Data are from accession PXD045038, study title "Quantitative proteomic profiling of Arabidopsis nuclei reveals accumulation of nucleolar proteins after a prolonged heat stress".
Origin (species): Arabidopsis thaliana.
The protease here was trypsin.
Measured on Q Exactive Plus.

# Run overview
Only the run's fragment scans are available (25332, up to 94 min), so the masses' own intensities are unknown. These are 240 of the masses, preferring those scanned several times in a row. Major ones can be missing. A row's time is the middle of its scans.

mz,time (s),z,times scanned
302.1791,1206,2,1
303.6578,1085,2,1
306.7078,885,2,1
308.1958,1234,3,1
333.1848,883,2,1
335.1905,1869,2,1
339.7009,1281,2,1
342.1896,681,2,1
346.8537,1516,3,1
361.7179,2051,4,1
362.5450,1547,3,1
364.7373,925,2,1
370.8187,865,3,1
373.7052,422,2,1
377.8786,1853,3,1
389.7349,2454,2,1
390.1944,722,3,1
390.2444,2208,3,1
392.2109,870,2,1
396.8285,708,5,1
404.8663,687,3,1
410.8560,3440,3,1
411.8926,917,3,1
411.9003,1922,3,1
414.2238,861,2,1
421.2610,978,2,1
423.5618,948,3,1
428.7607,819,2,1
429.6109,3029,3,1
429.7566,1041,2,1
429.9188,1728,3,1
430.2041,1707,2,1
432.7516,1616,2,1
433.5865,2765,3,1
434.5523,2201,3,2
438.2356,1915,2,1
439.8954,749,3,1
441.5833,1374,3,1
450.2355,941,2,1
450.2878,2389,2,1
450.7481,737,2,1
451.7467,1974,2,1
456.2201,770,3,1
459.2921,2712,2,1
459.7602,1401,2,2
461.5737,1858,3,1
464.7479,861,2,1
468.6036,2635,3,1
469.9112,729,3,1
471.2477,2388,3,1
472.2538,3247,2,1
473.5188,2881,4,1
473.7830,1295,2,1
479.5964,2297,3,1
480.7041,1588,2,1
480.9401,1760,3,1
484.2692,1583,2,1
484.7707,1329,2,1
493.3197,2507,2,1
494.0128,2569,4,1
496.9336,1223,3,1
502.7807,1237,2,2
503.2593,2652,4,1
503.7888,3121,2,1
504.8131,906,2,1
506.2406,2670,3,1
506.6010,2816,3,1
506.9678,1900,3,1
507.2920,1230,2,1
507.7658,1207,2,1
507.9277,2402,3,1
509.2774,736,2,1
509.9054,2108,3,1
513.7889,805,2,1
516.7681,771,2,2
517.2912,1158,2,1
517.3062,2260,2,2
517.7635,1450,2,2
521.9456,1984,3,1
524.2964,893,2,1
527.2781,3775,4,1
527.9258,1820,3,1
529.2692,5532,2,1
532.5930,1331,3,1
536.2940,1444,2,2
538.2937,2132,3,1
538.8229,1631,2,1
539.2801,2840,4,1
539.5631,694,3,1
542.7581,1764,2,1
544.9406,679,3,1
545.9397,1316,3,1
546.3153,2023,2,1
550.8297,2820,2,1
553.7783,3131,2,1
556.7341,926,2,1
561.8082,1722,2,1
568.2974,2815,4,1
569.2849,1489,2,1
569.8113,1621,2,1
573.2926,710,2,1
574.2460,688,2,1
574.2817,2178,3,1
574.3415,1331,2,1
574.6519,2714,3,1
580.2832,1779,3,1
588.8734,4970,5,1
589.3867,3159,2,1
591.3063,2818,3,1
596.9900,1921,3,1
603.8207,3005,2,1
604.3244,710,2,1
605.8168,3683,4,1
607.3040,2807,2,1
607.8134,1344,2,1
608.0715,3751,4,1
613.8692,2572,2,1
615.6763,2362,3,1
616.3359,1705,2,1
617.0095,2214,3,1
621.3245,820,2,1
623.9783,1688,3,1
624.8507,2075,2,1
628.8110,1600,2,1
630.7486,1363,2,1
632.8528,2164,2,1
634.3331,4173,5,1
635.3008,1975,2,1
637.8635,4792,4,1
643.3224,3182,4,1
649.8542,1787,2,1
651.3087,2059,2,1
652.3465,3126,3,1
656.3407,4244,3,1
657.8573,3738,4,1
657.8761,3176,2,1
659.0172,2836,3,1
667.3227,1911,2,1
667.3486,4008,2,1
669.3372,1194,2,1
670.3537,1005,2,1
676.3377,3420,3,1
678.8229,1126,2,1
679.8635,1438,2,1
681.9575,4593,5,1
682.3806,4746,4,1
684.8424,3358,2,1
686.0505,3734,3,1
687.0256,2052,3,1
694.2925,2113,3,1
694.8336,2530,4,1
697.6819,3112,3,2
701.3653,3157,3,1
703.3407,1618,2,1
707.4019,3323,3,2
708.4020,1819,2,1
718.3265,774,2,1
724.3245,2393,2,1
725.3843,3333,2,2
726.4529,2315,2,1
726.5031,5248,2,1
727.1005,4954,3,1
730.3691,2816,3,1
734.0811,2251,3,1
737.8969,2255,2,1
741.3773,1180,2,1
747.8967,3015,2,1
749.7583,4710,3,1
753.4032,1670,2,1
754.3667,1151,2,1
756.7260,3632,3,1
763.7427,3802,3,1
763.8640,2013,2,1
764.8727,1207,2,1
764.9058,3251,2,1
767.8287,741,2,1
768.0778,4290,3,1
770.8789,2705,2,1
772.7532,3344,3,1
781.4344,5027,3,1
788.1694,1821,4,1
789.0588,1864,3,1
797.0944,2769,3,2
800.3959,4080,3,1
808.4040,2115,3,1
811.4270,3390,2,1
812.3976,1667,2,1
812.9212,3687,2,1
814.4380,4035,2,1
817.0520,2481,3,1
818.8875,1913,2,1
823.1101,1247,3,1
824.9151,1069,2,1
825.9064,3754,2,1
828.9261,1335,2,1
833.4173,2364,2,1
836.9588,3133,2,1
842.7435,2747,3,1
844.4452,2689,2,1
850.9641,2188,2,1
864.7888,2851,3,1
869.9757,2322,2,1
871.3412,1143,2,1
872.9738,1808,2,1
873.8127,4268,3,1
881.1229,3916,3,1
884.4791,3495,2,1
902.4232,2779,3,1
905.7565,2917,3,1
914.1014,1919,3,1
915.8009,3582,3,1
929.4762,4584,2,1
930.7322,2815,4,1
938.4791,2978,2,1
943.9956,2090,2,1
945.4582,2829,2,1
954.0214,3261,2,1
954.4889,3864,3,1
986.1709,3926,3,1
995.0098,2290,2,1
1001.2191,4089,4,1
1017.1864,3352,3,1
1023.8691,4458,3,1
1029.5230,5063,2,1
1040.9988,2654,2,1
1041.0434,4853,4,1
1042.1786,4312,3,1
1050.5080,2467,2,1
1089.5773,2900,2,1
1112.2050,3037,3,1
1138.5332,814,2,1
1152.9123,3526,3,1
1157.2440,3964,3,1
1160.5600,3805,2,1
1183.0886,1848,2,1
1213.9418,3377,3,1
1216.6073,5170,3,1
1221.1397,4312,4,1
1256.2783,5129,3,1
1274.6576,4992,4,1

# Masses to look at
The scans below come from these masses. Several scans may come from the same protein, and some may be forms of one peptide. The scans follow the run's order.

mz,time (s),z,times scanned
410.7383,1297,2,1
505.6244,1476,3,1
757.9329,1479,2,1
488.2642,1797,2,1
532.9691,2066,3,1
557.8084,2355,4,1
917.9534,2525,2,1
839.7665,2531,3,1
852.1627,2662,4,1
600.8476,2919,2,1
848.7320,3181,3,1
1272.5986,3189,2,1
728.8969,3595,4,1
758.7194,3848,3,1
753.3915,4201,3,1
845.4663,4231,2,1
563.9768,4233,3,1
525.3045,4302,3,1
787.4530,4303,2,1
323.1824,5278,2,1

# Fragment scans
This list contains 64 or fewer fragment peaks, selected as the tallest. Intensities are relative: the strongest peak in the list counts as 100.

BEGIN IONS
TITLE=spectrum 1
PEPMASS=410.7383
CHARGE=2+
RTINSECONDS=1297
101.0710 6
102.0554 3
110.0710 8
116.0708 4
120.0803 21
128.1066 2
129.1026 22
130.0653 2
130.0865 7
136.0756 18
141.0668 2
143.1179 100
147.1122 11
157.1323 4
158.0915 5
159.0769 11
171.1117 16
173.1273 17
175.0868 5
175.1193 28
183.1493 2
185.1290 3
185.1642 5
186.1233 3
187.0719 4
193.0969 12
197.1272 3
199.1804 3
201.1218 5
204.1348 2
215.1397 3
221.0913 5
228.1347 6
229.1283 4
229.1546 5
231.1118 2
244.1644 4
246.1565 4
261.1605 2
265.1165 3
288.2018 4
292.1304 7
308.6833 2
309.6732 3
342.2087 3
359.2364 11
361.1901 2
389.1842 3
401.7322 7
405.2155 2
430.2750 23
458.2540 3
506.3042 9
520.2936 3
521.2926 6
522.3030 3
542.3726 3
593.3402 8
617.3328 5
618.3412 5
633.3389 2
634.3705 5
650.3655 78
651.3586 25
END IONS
Call: GIGYALAR (99%)
From: Chlorophyll(ide) b reductase NOL, chloroplastic (NOL, Q8LEU3)
Identified fragments: 136.08 [Y immonium] | 143.12 [a2] | 157.13 [internal AL-CO] | 158.09 [y1-NH3] | 171.11 [b2] | 175.12 [y1] | 185.13 [internal AL] | 193.10 [internal GY-CO] | 221.09 [internal GY] | 228.13 [b3] | 229.13 [y2-NH3] | 246.16 [y2] | 292.13 [internal GYA] | 342.21 [y3-NH3] | 359.24 [y3] | 401.73 [precursor-H2O^2] | 405.22 [internal IGYA] | 430.28 [y4] | 593.34 [y5] | 633.34 [y6-NH3] | 650.37 [y6]

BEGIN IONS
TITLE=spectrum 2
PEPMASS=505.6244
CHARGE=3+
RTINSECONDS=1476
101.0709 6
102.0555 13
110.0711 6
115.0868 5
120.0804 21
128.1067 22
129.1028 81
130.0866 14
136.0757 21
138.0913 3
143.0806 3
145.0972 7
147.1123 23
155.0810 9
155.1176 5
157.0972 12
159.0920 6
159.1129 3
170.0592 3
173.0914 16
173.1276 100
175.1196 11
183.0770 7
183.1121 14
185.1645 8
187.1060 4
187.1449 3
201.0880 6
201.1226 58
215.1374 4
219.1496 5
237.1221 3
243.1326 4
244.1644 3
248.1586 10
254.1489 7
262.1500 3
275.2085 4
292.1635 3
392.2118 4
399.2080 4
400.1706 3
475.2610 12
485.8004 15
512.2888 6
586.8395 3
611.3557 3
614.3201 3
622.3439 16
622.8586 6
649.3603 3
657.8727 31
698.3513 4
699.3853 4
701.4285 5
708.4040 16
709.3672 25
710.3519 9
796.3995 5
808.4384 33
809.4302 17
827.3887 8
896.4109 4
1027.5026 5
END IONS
Call: VTAASDLRPVLGSTK (99%)
From: Probable pectinesterase/pectinesterase inhibitor 17 (PME17, O22149)
Identified fragments: 115.09 [internal AA-CO] | 129.10 [y1-H2O] | 130.09 [y1-NH3] | 143.08 [internal AA] | 145.10 [internal TA-CO] | 147.11 [y1] | 155.08 [internal TA-H2O] | 159.09 [y3-H2O^2] | 173.09 [internal TA] | 173.13 [a2] | 183.11 [b2-H2O] | 201.12 [b2] | 244.16 [a3] | 248.16 [y2] | 254.15 [b3-H2O] | 392.21 [y4] | 399.21 [b8-NH3^2] | 485.80 [y9^2] | 586.84 [y11^2] | 622.34 [y12^2] | 649.36 [y13-NH3^2] | 657.87 [y13^2] | 699.39 [y14-H2O^2] | 701.43 [y7] | 708.40 [y14^2]

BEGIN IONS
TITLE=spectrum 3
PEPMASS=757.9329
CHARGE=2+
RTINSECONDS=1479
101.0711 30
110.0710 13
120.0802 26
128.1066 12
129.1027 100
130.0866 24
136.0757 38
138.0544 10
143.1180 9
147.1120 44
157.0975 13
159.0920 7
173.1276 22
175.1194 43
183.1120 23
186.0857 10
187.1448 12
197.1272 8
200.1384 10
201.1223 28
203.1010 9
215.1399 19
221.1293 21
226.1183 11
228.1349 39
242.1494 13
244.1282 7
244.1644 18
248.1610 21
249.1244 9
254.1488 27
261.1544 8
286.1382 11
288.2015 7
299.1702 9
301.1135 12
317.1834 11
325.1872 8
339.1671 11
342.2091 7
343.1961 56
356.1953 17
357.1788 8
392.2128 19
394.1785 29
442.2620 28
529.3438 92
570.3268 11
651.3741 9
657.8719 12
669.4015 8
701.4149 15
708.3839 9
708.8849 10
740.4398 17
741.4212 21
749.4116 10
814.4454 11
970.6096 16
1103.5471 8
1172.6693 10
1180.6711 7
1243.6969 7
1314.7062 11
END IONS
The same neutral mass as scan 2, at another charge and at about the same time. The peaks in common include that scan's b2, y1, y2, y4, y7 and y13^2.
Call: VTAASDLRPVLGSTK (99%)
From: Probable pectinesterase/pectinesterase inhibitor 17 (PME17, O22149)
Identified fragments: 129.10 [y1-H2O] | 130.09 [y1-NH3] | 147.11 [y1] | 173.13 [a2] | 183.11 [b2-H2O] | 201.12 [b2] | 226.12 [internal TAA-H2O] | 244.13 [internal TAA] | 244.16 [a3] | 248.16 [y2] | 254.15 [b3-H2O] | 317.18 [y3-H2O] | 325.19 [b4-H2O] | 342.21 [y7-H2O^2] | 343.20 [b4] | 392.21 [y4] | 657.87 [y13^2] | 701.41 [y7] | 708.38 [y14^2] | 708.88 [y14^2+i] | 749.41 [precursor-NH3^2] | 814.45 [b8] | 970.61 [y9] | 1172.67 [y11] | 1180.67 [b12] | 1243.70 [y12]

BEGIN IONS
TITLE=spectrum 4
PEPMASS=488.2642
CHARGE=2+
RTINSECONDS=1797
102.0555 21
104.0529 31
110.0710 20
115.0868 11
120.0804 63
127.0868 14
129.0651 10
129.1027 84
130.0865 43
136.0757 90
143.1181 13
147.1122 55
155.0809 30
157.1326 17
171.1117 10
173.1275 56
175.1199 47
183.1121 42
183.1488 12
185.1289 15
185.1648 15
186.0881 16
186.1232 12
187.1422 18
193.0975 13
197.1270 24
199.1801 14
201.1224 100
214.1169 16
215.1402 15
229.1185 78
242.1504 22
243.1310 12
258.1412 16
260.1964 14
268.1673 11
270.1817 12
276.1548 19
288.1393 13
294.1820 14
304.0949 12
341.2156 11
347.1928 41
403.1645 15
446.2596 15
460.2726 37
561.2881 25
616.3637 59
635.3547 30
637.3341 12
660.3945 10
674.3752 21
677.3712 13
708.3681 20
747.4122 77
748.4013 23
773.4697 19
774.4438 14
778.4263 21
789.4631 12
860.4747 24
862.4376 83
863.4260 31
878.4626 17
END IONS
Call: IDMGVLAEK (99%)
From: Eukaryotic translation initiation factor 3 subunit E (TIF3E1, Q9C5Z3)
Identified fragments: 102.06 [E immonium] | 104.05 [M immonium] | 129.10 [y1-H2O] | 130.09 [y1-NH3] | 147.11 [y1] | 201.12 [a2] | 229.12 [b2] | 258.14 [y2-H2O] | 270.18 [internal GVL] | 276.15 [y2] | 288.14 [internal MGV] | 304.09 [internal DMG] | 341.22 [internal GVLA] | 347.19 [y3] | 403.16 [internal DMGV] | 460.27 [y4] | 616.36 [y6] | 747.41 [y7] | 862.44 [y8]

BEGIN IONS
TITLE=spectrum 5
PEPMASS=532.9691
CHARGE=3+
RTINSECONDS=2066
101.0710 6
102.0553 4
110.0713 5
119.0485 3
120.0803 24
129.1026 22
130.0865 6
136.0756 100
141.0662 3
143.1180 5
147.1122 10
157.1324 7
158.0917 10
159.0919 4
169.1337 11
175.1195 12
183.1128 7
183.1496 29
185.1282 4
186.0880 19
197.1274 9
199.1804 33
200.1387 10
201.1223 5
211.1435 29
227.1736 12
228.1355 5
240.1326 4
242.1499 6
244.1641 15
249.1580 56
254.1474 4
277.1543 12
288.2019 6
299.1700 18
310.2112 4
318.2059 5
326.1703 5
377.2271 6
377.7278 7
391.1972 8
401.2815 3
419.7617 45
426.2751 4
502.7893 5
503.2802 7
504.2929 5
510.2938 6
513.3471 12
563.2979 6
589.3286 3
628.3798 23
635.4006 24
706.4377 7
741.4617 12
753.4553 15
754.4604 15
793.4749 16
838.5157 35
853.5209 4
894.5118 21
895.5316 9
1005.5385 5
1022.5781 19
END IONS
Call: YLNAIQTSAPHLLR (99%)
From: Eukaryotic translation initiation factor 3 subunit E (TIF3E1, Q9C5Z3)
Identified fragments: 101.07 [Q immonium] | 110.07 [H immonium] | 136.08 [Y immonium] | 158.09 [y1-NH3] | 175.12 [y1] | 249.16 [a2] | 277.15 [b2] | 288.20 [y2] | 299.17 [internal LNA] | 318.21 [y5^2] | 391.20 [b3] | 401.28 [y3] | 502.79 [y9-H2O^2] | 503.28 [y9-NH3^2] | 635.40 [y5] | 706.44 [y6] | 793.47 [y7] | 894.51 [y8] | 1005.54 [y9-NH3] | 1022.58 [y9]

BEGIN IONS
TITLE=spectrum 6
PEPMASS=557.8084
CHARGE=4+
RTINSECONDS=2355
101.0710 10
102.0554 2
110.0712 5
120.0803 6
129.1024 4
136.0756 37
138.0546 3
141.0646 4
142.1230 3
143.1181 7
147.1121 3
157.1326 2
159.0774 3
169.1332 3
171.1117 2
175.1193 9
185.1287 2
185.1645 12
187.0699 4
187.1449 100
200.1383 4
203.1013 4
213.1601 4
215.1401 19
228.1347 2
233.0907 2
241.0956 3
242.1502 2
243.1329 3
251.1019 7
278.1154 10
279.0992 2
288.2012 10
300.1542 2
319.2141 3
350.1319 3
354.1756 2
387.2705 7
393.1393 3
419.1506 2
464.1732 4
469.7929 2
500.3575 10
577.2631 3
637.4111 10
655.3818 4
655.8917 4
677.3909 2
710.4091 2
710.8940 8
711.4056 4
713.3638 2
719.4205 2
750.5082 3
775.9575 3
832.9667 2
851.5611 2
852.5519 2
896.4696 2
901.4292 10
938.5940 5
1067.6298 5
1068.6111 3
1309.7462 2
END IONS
Call: VLTVLEGAERLAGLQNM(ox)ELR (50%); something else (50%)
From: Armadillo repeat only 4 (ARO4, Q38957), if the peptide is right
Identified fragments: 101.07 [Q immonium] | 102.06 [E immonium] | 175.12 [y1] | 185.16 [a2] | 213.16 [b2] | 288.20 [y2] | 655.38 [b13^2] | 775.96 [b15^2] | 832.97 [b16^2] | 1068.61 [b10] | 1309.75 [b13]

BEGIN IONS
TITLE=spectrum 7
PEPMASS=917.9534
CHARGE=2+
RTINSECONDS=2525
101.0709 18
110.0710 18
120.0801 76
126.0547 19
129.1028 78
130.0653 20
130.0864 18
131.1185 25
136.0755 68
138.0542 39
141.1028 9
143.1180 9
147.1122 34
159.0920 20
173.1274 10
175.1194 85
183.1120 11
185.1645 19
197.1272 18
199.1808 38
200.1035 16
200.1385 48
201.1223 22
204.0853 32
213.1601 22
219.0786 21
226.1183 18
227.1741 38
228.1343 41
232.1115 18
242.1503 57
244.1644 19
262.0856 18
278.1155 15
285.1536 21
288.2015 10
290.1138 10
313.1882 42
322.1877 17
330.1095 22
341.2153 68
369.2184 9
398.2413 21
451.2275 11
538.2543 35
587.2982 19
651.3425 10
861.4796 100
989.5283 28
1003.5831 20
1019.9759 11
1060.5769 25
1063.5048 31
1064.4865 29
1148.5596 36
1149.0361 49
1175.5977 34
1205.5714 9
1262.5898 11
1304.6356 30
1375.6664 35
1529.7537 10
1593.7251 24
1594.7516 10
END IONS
Call: IQAM(ox)AEDAQPLLSEFR (99%)
From: Protein TRIGALACTOSYLDIACYLGLYCEROL 2, chloroplastic (TGD2, Q9LTR2)
Identified fragments: 101.07 [Q immonium] | 120.08 [F immonium] | 175.12 [y1] | 242.15 [b2] | 290.11 [internal AM(ox)A] | 313.19 [b3] | 322.19 [y2] | 451.23 [y3] | 538.25 [y4] | 651.34 [y5] | 861.48 [y7] | 989.53 [y8] | 1060.58 [y9] | 1175.60 [y10] | 1304.64 [y11] | 1375.67 [y12] | 1529.75 [y14-CH4SO] | 1593.73 [y14]

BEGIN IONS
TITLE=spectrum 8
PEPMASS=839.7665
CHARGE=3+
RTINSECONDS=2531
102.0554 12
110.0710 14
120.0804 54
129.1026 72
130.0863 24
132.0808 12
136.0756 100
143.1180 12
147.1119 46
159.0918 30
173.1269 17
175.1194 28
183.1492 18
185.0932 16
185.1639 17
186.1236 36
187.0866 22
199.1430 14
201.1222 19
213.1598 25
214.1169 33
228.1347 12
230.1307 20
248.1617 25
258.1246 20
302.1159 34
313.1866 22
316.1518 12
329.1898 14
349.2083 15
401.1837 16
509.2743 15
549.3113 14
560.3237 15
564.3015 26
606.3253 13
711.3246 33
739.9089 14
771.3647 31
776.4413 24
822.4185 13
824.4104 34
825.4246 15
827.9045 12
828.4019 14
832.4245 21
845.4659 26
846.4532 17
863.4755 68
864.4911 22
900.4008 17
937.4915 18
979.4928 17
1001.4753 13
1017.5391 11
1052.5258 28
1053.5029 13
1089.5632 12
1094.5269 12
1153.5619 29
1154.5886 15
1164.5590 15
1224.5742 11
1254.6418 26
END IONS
Call: NVVVHNLSPGM(ox)VTTDLLM(ox)SGATTK (99%)
From: Chlorophyll(ide) b reductase NOL, chloroplastic (NOL, Q8LEU3)
Identified fragments: 110.07 [H immonium] | 129.10 [y1-H2O] | 130.09 [y1-NH3] | 147.11 [y1] | 173.13 [internal LS-CO] | 186.12 [a2] | 199.14 [internal VV] | 201.12 [internal LS] | 214.12 [b2] | 228.13 [internal NL] | 230.13 [y5-H2O^2] | 248.16 [y2] | 302.12 [internal PGM(ox)] | 313.19 [b3] | 349.21 [y3] | 401.18 [internal PGM(ox)V] | 509.27 [b10^2] | 549.31 [b5] | 564.30 [y6] | 711.32 [y7] | 776.44 [b7] | 824.41 [y8] | 827.90 [y16^2] | 828.40 [y16^2+i] | 845.47 [b8-H2O] | 846.45 [b8-NH3] | 863.48 [b8] | 937.49 [y9] | 1017.54 [b10] | 1052.53 [y10] | 1053.50 [y20^2] | 1094.53 [y21-NH3^2] | 1153.56 [y11] | 1164.56 [b11] | 1254.64 [y12]

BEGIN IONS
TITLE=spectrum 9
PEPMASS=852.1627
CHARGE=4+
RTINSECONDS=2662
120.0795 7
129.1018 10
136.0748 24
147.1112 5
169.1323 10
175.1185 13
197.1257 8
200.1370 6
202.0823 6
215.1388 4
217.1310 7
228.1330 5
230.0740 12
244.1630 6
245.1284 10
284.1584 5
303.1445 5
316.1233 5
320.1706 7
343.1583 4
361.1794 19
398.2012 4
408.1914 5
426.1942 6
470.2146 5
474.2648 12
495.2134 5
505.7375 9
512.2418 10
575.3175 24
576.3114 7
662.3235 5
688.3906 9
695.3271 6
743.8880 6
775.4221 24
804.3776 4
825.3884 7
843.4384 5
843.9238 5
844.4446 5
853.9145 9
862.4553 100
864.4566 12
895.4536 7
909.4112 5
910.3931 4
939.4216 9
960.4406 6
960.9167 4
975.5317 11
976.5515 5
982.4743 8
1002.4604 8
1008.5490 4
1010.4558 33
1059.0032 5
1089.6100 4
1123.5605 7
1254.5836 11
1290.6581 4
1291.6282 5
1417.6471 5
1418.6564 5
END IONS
Call: no reliable match

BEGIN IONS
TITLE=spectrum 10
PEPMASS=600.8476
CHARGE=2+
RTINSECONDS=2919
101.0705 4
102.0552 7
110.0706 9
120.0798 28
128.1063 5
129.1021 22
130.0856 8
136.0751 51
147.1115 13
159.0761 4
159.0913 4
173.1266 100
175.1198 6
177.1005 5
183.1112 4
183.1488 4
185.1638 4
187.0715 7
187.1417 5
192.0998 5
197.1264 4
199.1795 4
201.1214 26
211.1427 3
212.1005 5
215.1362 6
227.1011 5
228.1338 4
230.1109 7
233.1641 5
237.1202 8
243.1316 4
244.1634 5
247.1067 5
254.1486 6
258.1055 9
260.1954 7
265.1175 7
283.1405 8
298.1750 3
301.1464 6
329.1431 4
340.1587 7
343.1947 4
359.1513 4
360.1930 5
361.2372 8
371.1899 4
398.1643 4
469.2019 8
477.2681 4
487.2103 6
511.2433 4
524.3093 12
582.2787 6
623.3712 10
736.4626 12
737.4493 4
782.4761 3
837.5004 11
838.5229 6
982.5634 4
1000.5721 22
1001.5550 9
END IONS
Call: SIYTLVYTLK (99%)
From: Protein TRIGALACTOSYLDIACYLGLYCEROL 2, chloroplastic (TGD2, Q9LTR2)
Identified fragments: 129.10 [y1-H2O] | 130.09 [y1-NH3] | 136.08 [Y immonium] | 147.11 [y1] | 173.13 [a2] | 183.11 [b2-H2O] | 187.14 [internal TL-CO] | 197.13 [internal TL-H2O] | 201.12 [b2] | 215.14 [internal TL] | 237.12 [internal YT-CO] | 247.11 [internal YT-H2O] | 260.20 [y2] | 265.12 [internal YT] | 361.24 [y3] | 477.27 [internal YTLV] | 524.31 [y4] | 623.37 [y5] | 736.46 [y6] | 837.50 [y7] | 982.56 [y8-H2O] | 1000.57 [y8]

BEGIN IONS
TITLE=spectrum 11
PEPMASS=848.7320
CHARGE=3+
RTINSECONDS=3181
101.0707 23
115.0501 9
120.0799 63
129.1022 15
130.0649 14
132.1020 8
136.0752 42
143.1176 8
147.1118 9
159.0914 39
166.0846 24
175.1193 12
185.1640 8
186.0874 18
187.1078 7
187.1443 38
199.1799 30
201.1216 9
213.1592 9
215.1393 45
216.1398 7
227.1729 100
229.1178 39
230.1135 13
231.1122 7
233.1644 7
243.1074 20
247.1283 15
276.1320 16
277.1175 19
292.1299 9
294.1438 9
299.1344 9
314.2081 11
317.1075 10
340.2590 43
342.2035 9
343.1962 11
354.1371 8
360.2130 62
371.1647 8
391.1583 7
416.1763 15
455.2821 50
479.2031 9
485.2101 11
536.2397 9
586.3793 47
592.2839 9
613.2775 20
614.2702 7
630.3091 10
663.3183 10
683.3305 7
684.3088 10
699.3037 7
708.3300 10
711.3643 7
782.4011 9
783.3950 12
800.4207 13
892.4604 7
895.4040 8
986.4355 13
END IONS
Call: TLVSNDVAPSNWQFGQTYQGGQF (90%)
From: Expansin-A8 (EXPA8, O22874)
Identified fragments: 101.07 [Q immonium] | 120.08 [F immonium] | 136.08 [Y immonium] | 159.09 [W immonium] | 166.08 [y1] | 187.14 [a2] | 215.14 [b2] | 243.11 [internal QGG] | 276.13 [y2-H2O] | 277.12 [y2-NH3] | 294.14 [y2] | 299.13 [internal PSN] | 314.21 [b3] | 317.11 [internal SND] | 371.16 [internal QGGQ] | 391.16 [y4-NH3] | 416.18 [internal VSND] | 485.21 [internal PSNW] | 536.24 [y5] | 613.28 [b6-NH3] | 630.31 [b6] | 699.30 [y6] | 711.36 [b7-H2O] | 782.40 [b8-H2O] | 783.40 [b8-NH3] | 800.42 [b8]

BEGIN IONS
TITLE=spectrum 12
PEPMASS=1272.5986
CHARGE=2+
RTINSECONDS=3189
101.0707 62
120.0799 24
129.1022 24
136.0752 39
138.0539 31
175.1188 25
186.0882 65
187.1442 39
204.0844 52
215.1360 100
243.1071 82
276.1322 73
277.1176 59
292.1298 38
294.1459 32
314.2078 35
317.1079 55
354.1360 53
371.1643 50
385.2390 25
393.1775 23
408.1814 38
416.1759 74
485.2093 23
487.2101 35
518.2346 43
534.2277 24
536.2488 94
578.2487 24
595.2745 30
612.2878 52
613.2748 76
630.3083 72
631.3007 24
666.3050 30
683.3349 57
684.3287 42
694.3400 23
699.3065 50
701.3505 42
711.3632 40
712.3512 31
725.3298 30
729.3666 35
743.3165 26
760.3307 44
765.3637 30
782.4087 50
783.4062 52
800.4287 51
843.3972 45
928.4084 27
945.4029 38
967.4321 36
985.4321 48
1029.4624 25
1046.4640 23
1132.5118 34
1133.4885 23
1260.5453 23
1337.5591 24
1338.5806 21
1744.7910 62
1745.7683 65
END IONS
Same neutral mass as scan 11, at another charge and at about the same time. The peaks in common include that scan's b2, b3, b6, b8, y2, y5 and y6.
Call: TLVSNDVAPSNWQFGQTYQGGQF (99%)
From: Expansin-A8 (EXPA8, O22874)
Identified fragments: 101.07 [Q immonium] | 120.08 [F immonium] | 136.08 [Y immonium] | 186.09 [internal GQ] | 187.14 [a2] | 215.14 [b2] | 243.11 [internal QGG] | 276.13 [y2-H2O] | 277.12 [y2-NH3] | 292.13 [internal YQ] | 294.15 [y2] | 314.21 [b3] | 317.11 [internal SND] | 371.16 [internal QGGQ] | 393.18 [internal QTY] | 408.18 [y4] | 416.18 [internal VSND] | 485.21 [internal PSNW] | 536.25 [y5] | 612.29 [b6-H2O] | 613.27 [b6-NH3] | 630.31 [b6] | 699.31 [y6] | 711.36 [b7-H2O] | 712.35 [b7-NH3] | 729.37 [b7] | 782.41 [b8-H2O] | 800.43 [b8] | 928.41 [y8] | 967.43 [y9-H2O] | 985.43 [y9] | 1132.51 [y10] | 1260.55 [y11] | 1744.79 [y15]

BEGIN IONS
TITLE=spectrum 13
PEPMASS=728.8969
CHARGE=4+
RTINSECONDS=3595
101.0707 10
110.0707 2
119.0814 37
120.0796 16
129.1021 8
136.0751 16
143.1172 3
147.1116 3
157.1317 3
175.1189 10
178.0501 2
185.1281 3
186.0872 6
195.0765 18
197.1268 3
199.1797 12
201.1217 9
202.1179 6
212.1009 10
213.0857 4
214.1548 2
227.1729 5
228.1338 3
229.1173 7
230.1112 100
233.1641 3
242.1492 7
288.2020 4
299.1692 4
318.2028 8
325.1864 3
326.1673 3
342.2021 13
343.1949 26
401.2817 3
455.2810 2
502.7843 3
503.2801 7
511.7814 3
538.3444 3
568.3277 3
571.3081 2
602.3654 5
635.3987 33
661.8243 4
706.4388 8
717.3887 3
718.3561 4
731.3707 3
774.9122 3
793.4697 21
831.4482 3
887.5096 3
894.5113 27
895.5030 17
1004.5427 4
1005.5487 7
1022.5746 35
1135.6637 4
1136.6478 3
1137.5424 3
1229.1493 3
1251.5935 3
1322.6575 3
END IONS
Compared with scan 5, the neutral mass is about 1315.67 Da heavier. Shared peaks include scan 5's y2, y3, y5, y5^2, y6, y7, y8 and y9.
Call: TQIIDLFNQDKYLNAIQTSAPHLLR (99%)
From: Eukaryotic translation initiation factor 3 subunit E (TIF3E1, Q9C5Z3)
Identified fragments: 101.07 [Q immonium] | 110.07 [H immonium] | 120.08 [F immonium] | 136.08 [Y immonium] | 157.13 [internal AI-CO] | 175.12 [y1] | 185.13 [internal AI] | 186.09 [internal NA] | 199.18 [internal II-CO] | 201.12 [internal ID-CO] | 202.12 [a2] | 212.10 [b2-H2O] | 213.09 [b2-NH3] | 214.15 [internal QI-CO] | 227.17 [internal II] | 228.13 [internal LN] | 229.12 [internal ID] | 230.11 [b2] | 242.15 [internal QI] | 288.20 [y2] | 299.17 [internal LNA] | 318.20 [y5^2] | 325.19 [b3-H2O] | 326.17 [b3-NH3] | 342.20 [internal IID] | 343.19 [b3] | 401.28 [y3] | 502.78 [y9-H2O^2] | 503.28 [y9-NH3^2] | 511.78 [y9^2] | 538.34 [y4] | 568.33 [y10^2] | 571.31 [b5] | 635.40 [y5] | 706.44 [y6] | 731.37 [b12-H2O^2] | 793.47 [y7] | 831.45 [b7] | 894.51 [y8] | 1005.55 [y9-NH3] | 1022.57 [y9] | 1135.66 [y10] | 1229.15 [y21^2]

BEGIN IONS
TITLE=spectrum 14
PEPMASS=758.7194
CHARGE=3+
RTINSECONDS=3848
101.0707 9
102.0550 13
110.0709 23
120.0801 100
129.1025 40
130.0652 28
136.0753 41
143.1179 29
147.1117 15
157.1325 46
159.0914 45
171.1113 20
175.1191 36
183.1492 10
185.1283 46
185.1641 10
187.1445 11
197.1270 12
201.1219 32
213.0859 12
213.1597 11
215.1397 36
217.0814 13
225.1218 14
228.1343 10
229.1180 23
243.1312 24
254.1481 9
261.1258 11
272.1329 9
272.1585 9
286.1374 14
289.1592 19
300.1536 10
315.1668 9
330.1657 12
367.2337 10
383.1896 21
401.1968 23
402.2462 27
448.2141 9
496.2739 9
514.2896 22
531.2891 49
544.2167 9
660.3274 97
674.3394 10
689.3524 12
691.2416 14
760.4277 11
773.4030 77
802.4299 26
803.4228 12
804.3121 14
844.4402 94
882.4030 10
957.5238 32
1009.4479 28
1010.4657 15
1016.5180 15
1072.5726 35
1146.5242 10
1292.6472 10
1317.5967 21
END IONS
Call: LASEILM(ox)QNWDIALEELNR (99%)
From: Eukaryotic translation initiation factor 3 subunit E (TIF3E1, Q9C5Z3)
Identified fragments: 101.07 [Q immonium] | 102.06 [E immonium] | 157.13 [a2] | 159.09 [W immonium] | 175.12 [y1] | 185.13 [b2] | 201.12 [internal DI-CO] | 215.14 [internal EI-CO] | 217.08 [internal SE] | 225.12 [internal EI-H2O] | 228.13 [internal LN] | 229.12 [internal DI] | 243.13 [internal EI] | 254.15 [b3-H2O] | 261.13 [internal LM(ox)] | 272.13 [y2-NH3] | 272.16 [b3] | 289.16 [y2] | 300.15 [internal DIA] | 330.17 [internal SEI] | 383.19 [b4-H2O] | 401.20 [b4] | 402.25 [y3] | 496.27 [b5-H2O] | 514.29 [b5] | 531.29 [y4] | 660.33 [y5] | 773.40 [y6] | 844.44 [y7] | 957.52 [y8] | 1016.52 [b9] | 1072.57 [y9] | 1317.60 [b11]

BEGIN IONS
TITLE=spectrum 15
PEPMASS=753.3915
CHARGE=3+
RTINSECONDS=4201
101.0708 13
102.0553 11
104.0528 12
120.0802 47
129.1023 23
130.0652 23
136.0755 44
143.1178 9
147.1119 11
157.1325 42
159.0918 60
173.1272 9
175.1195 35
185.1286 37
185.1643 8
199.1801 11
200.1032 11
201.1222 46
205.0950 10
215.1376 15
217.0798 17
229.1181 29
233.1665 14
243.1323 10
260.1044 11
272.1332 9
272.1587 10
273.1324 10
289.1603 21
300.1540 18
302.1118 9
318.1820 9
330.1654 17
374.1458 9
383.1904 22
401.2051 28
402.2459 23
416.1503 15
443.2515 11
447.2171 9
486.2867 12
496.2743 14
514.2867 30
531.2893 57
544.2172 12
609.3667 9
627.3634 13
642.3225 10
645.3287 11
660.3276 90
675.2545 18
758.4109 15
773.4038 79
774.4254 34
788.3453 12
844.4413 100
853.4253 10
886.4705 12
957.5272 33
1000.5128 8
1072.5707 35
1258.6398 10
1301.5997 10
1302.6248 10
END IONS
Relative to scan 14, the neutral mass is about 15.98 Da lighter. Shared peaks include that scan's y2, y3, y4, y5, y6, y7, y8 and y9. Shifted by that mass: scan 14's b9 to 1000.51, b11 to 1301.60.
Call: LASEILMQNWDIALEELNR (99%)
From: Eukaryotic translation initiation factor 3 subunit E (TIF3E1, Q9C5Z3)
Identified fragments: 101.07 [Q immonium] | 102.06 [E immonium] | 104.05 [M immonium] | 157.13 [a2] | 159.09 [W immonium] | 175.12 [y1] | 185.13 [b2] | 201.12 [internal DI-CO] | 215.14 [internal EI-CO] | 217.08 [internal SE] | 229.12 [internal DI] | 243.13 [internal EI] | 260.10 [internal MQ] | 272.13 [y2-NH3] | 272.16 [b3] | 289.16 [y2] | 300.15 [internal DIA] | 302.11 [internal WD] | 330.17 [internal SEI] | 374.15 [internal MQN] | 383.19 [b4-H2O] | 401.21 [b4] | 402.25 [y3] | 443.25 [internal SEIL] | 496.27 [b5-H2O] | 514.29 [b5] | 531.29 [y4] | 544.22 [internal QNWD] | 609.37 [b6-H2O] | 627.36 [b6] | 642.32 [y5-H2O] | 660.33 [y5] | 758.41 [b7] | 773.40 [y6] | 844.44 [y7] | 886.47 [b8] | 957.53 [y8] | 1000.51 [b9] | 1072.57 [y9] | 1258.64 [y10] | 1301.60 [b11]

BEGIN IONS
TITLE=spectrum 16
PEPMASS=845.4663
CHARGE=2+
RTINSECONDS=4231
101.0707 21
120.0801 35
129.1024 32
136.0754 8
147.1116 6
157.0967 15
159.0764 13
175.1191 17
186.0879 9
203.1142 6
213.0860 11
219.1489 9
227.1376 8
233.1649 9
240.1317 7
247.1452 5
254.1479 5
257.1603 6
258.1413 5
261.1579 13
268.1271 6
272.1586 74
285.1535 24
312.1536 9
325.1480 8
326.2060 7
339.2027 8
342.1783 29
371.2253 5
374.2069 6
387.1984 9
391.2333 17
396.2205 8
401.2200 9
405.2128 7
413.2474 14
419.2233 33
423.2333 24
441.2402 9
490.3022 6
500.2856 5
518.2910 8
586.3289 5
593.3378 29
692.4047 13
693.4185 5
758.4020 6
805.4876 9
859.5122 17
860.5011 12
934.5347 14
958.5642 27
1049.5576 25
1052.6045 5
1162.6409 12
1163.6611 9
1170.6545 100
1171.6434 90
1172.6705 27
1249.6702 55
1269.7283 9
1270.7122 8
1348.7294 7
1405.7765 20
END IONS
Call: GVQGVSLDELVGIFTR (99%)
From: Protein TRIGALACTOSYLDIACYLGLYCEROL 2, chloroplastic (TGD2, Q9LTR2)
Identified fragments: 101.07 [Q immonium] | 120.08 [F immonium] | 129.10 [a2] | 157.10 [b2] | 175.12 [y1] | 257.16 [a3] | 268.13 [b3-NH3] | 285.15 [b3] | 325.15 [b4-NH3] | 342.18 [b4] | 413.25 [a5] | 423.23 [y3] | 441.24 [b5] | 593.34 [y5] | 692.40 [y6] | 758.40 [y14-H2O^2] | 805.49 [y7] | 934.53 [y8] | 1049.56 [y9] | 1162.64 [y10] | 1249.67 [y11] | 1348.73 [y12] | 1405.78 [y13]

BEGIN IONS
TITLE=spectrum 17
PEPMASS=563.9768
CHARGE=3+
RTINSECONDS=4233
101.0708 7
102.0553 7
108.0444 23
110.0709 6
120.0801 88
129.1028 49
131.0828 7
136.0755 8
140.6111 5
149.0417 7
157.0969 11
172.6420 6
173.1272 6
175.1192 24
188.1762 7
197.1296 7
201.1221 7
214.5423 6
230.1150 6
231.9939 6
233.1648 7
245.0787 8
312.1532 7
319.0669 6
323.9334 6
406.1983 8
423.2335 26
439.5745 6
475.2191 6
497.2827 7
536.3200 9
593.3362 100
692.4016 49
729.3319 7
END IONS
The same neutral mass as scan 16, at another charge and at about the same time. Shared peaks include scan 16's b2, y1, y3, y5 and y6.
Call: GVQGVSLDELVGIFTR (90%)
From: Protein TRIGALACTOSYLDIACYLGLYCEROL 2, chloroplastic (TGD2, Q9LTR2)
Identified fragments: 101.07 [Q immonium] | 102.06 [E immonium] | 120.08 [F immonium] | 129.10 [a2] | 157.10 [b2] | 173.13 [internal SL-CO] | 175.12 [y1] | 201.12 [internal SL] | 423.23 [y3] | 536.32 [y4] | 593.34 [y5] | 692.40 [y6]

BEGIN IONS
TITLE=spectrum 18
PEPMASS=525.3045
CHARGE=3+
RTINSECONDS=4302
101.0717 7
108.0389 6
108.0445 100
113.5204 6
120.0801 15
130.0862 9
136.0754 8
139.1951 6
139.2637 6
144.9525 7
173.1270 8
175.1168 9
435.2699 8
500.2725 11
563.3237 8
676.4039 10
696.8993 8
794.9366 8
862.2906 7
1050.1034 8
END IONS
Call: ASLEVLVADLQFLR (90%)
From: Prefoldin subunit 3 (PFD3, P57741)
Identified fragments: 120.08 [F immonium] | 175.12 [y1] | 435.27 [y3] | 500.27 [b5] | 563.32 [y4] | 676.40 [y5]

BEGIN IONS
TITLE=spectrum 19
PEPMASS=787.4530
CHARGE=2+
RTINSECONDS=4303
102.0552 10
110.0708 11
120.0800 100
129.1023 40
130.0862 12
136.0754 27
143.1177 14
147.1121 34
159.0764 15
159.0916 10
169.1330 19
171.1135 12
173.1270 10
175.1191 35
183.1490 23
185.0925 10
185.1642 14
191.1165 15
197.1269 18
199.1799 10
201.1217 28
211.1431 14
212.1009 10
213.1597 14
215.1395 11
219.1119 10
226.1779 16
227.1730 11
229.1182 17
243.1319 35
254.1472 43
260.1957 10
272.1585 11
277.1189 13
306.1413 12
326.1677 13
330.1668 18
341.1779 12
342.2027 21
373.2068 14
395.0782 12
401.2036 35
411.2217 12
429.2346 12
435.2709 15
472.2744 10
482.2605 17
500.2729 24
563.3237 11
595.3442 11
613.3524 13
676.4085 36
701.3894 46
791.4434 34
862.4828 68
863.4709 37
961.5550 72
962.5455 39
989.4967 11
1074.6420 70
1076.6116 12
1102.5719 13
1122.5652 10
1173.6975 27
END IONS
Same neutral mass as scan 18, in a different charge state and at about the same time. Recurring here: scan 18's b5, y1, y3, y4 and y5.
Call: ASLEVLVADLQFLR (99%)
From: Prefoldin subunit 3 (PFD3, P57741)
Identified fragments: 102.06 [E immonium] | 120.08 [F immonium] | 143.12 [internal VA-CO] | 159.08 [b2] | 171.11 [internal VA] | 173.13 [internal SL-CO] | 175.12 [y1] | 185.16 [internal VL-CO] | 201.12 [internal SL] | 213.16 [internal VL] | 215.14 [internal LE-CO] | 229.12 [internal EV] | 243.13 [internal LE] | 254.15 [b3-H2O] | 272.16 [b3] | 330.17 [internal SLE] | 342.20 [internal LEV] | 373.21 [a4] | 401.20 [b4] | 429.23 [internal SLEV] | 435.27 [y3] | 472.27 [y8-H2O^2] | 482.26 [b5-H2O] | 500.27 [b5] | 563.32 [y4] | 595.34 [b6-H2O] | 613.35 [b6] | 676.41 [y5] | 791.44 [y6] | 862.48 [y7] | 961.56 [y8] | 1074.64 [y9] | 1173.70 [y10]

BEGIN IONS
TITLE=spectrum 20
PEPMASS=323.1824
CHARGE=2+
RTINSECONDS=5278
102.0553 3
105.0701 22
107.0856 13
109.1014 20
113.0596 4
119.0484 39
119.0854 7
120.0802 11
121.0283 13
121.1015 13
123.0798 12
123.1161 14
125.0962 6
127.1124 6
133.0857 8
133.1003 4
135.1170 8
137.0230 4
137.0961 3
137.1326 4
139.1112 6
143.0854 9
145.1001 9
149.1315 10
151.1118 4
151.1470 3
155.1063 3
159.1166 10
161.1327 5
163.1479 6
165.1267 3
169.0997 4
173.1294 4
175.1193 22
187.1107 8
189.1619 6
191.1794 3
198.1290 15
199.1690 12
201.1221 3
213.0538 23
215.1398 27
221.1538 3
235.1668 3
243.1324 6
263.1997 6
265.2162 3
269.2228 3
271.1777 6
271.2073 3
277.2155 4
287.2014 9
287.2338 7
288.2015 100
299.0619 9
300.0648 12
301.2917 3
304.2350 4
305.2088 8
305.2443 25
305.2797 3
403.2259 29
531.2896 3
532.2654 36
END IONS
Call: IEAAGGK (60%); something else (40%)
From: Protein phosphatase 2C 56 (ABI1, P49597) (or a close relative), if the peptide is right
Identified fragments: 102.06 [E immonium] | 187.11 [y2-NH3] | 215.14 [a2] | 243.13 [b2] | 403.23 [y5] | 532.27 [y6]

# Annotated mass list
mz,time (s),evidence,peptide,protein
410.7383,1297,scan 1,GIGYALAR,NOL
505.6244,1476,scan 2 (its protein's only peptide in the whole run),VTAASDLRPVLGSTK,PME17 (rests on one peptide)
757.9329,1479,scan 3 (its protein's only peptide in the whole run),VTAASDLRPVLGSTK,PME17 (rests on one peptide)
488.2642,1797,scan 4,IDMGVLAEK,TIF3E1
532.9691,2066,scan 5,YLNAIQTSAPHLLR,TIF3E1
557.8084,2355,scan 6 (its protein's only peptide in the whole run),VLTVLEGAERLAGLQNM(ox)ELR (uncertain),"ARO4, if the peptide is right (rests on one peptide)"
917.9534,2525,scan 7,IQAM(ox)AEDAQPLLSEFR,TGD2
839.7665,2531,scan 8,NVVVHNLSPGM(ox)VTTDLLM(ox)SGATTK,NOL
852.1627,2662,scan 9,unassigned,-
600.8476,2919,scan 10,SIYTLVYTLK,TGD2
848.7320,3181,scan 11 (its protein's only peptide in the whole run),TLVSNDVAPSNWQFGQTYQGGQF,EXPA8 (rests on one peptide)
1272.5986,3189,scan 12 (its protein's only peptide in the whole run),TLVSNDVAPSNWQFGQTYQGGQF,EXPA8 (rests on one peptide)
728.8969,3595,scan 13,TQIIDLFNQDKYLNAIQTSAPHLLR,TIF3E1
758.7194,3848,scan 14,LASEILM(ox)QNWDIALEELNR,TIF3E1
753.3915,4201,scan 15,LASEILMQNWDIALEELNR,TIF3E1
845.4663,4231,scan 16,GVQGVSLDELVGIFTR,TGD2
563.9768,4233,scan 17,GVQGVSLDELVGIFTR,TGD2
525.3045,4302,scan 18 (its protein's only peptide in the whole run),ASLEVLVADLQFLR,PFD3 (rests on one peptide)
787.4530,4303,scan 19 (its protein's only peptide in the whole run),ASLEVLVADLQFLR,PFD3 (rests on one peptide)
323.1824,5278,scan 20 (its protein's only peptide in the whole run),IEAAGGK (uncertain),"ABI1 (or a close relative), if the peptide is right (rests on one peptide)"

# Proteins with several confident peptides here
- Scans 1 and 8: 2 peptides of Chlorophyll(ide) b reductase NOL, chloroplastic (NOL, Q8LEU3). These scans cover residues 90-97 and 258-281 of its 348 residues.
- Scans 4, 5, 13, 14 and 15: 4 peptides of Eukaryotic translation initiation factor 3 subunit E (TIF3E1, Q9C5Z3). These scans cover residues 175-193, 232-256 and 360-368 of its 441 residues.
- Scans 7, 10, 16 and 17: 3 peptides of Protein TRIGALACTOSYLDIACYLGLYCEROL 2, chloroplastic (TGD2, Q9LTR2). These scans cover residues 234-249, 283-298 and 339-348 of its 381 residues.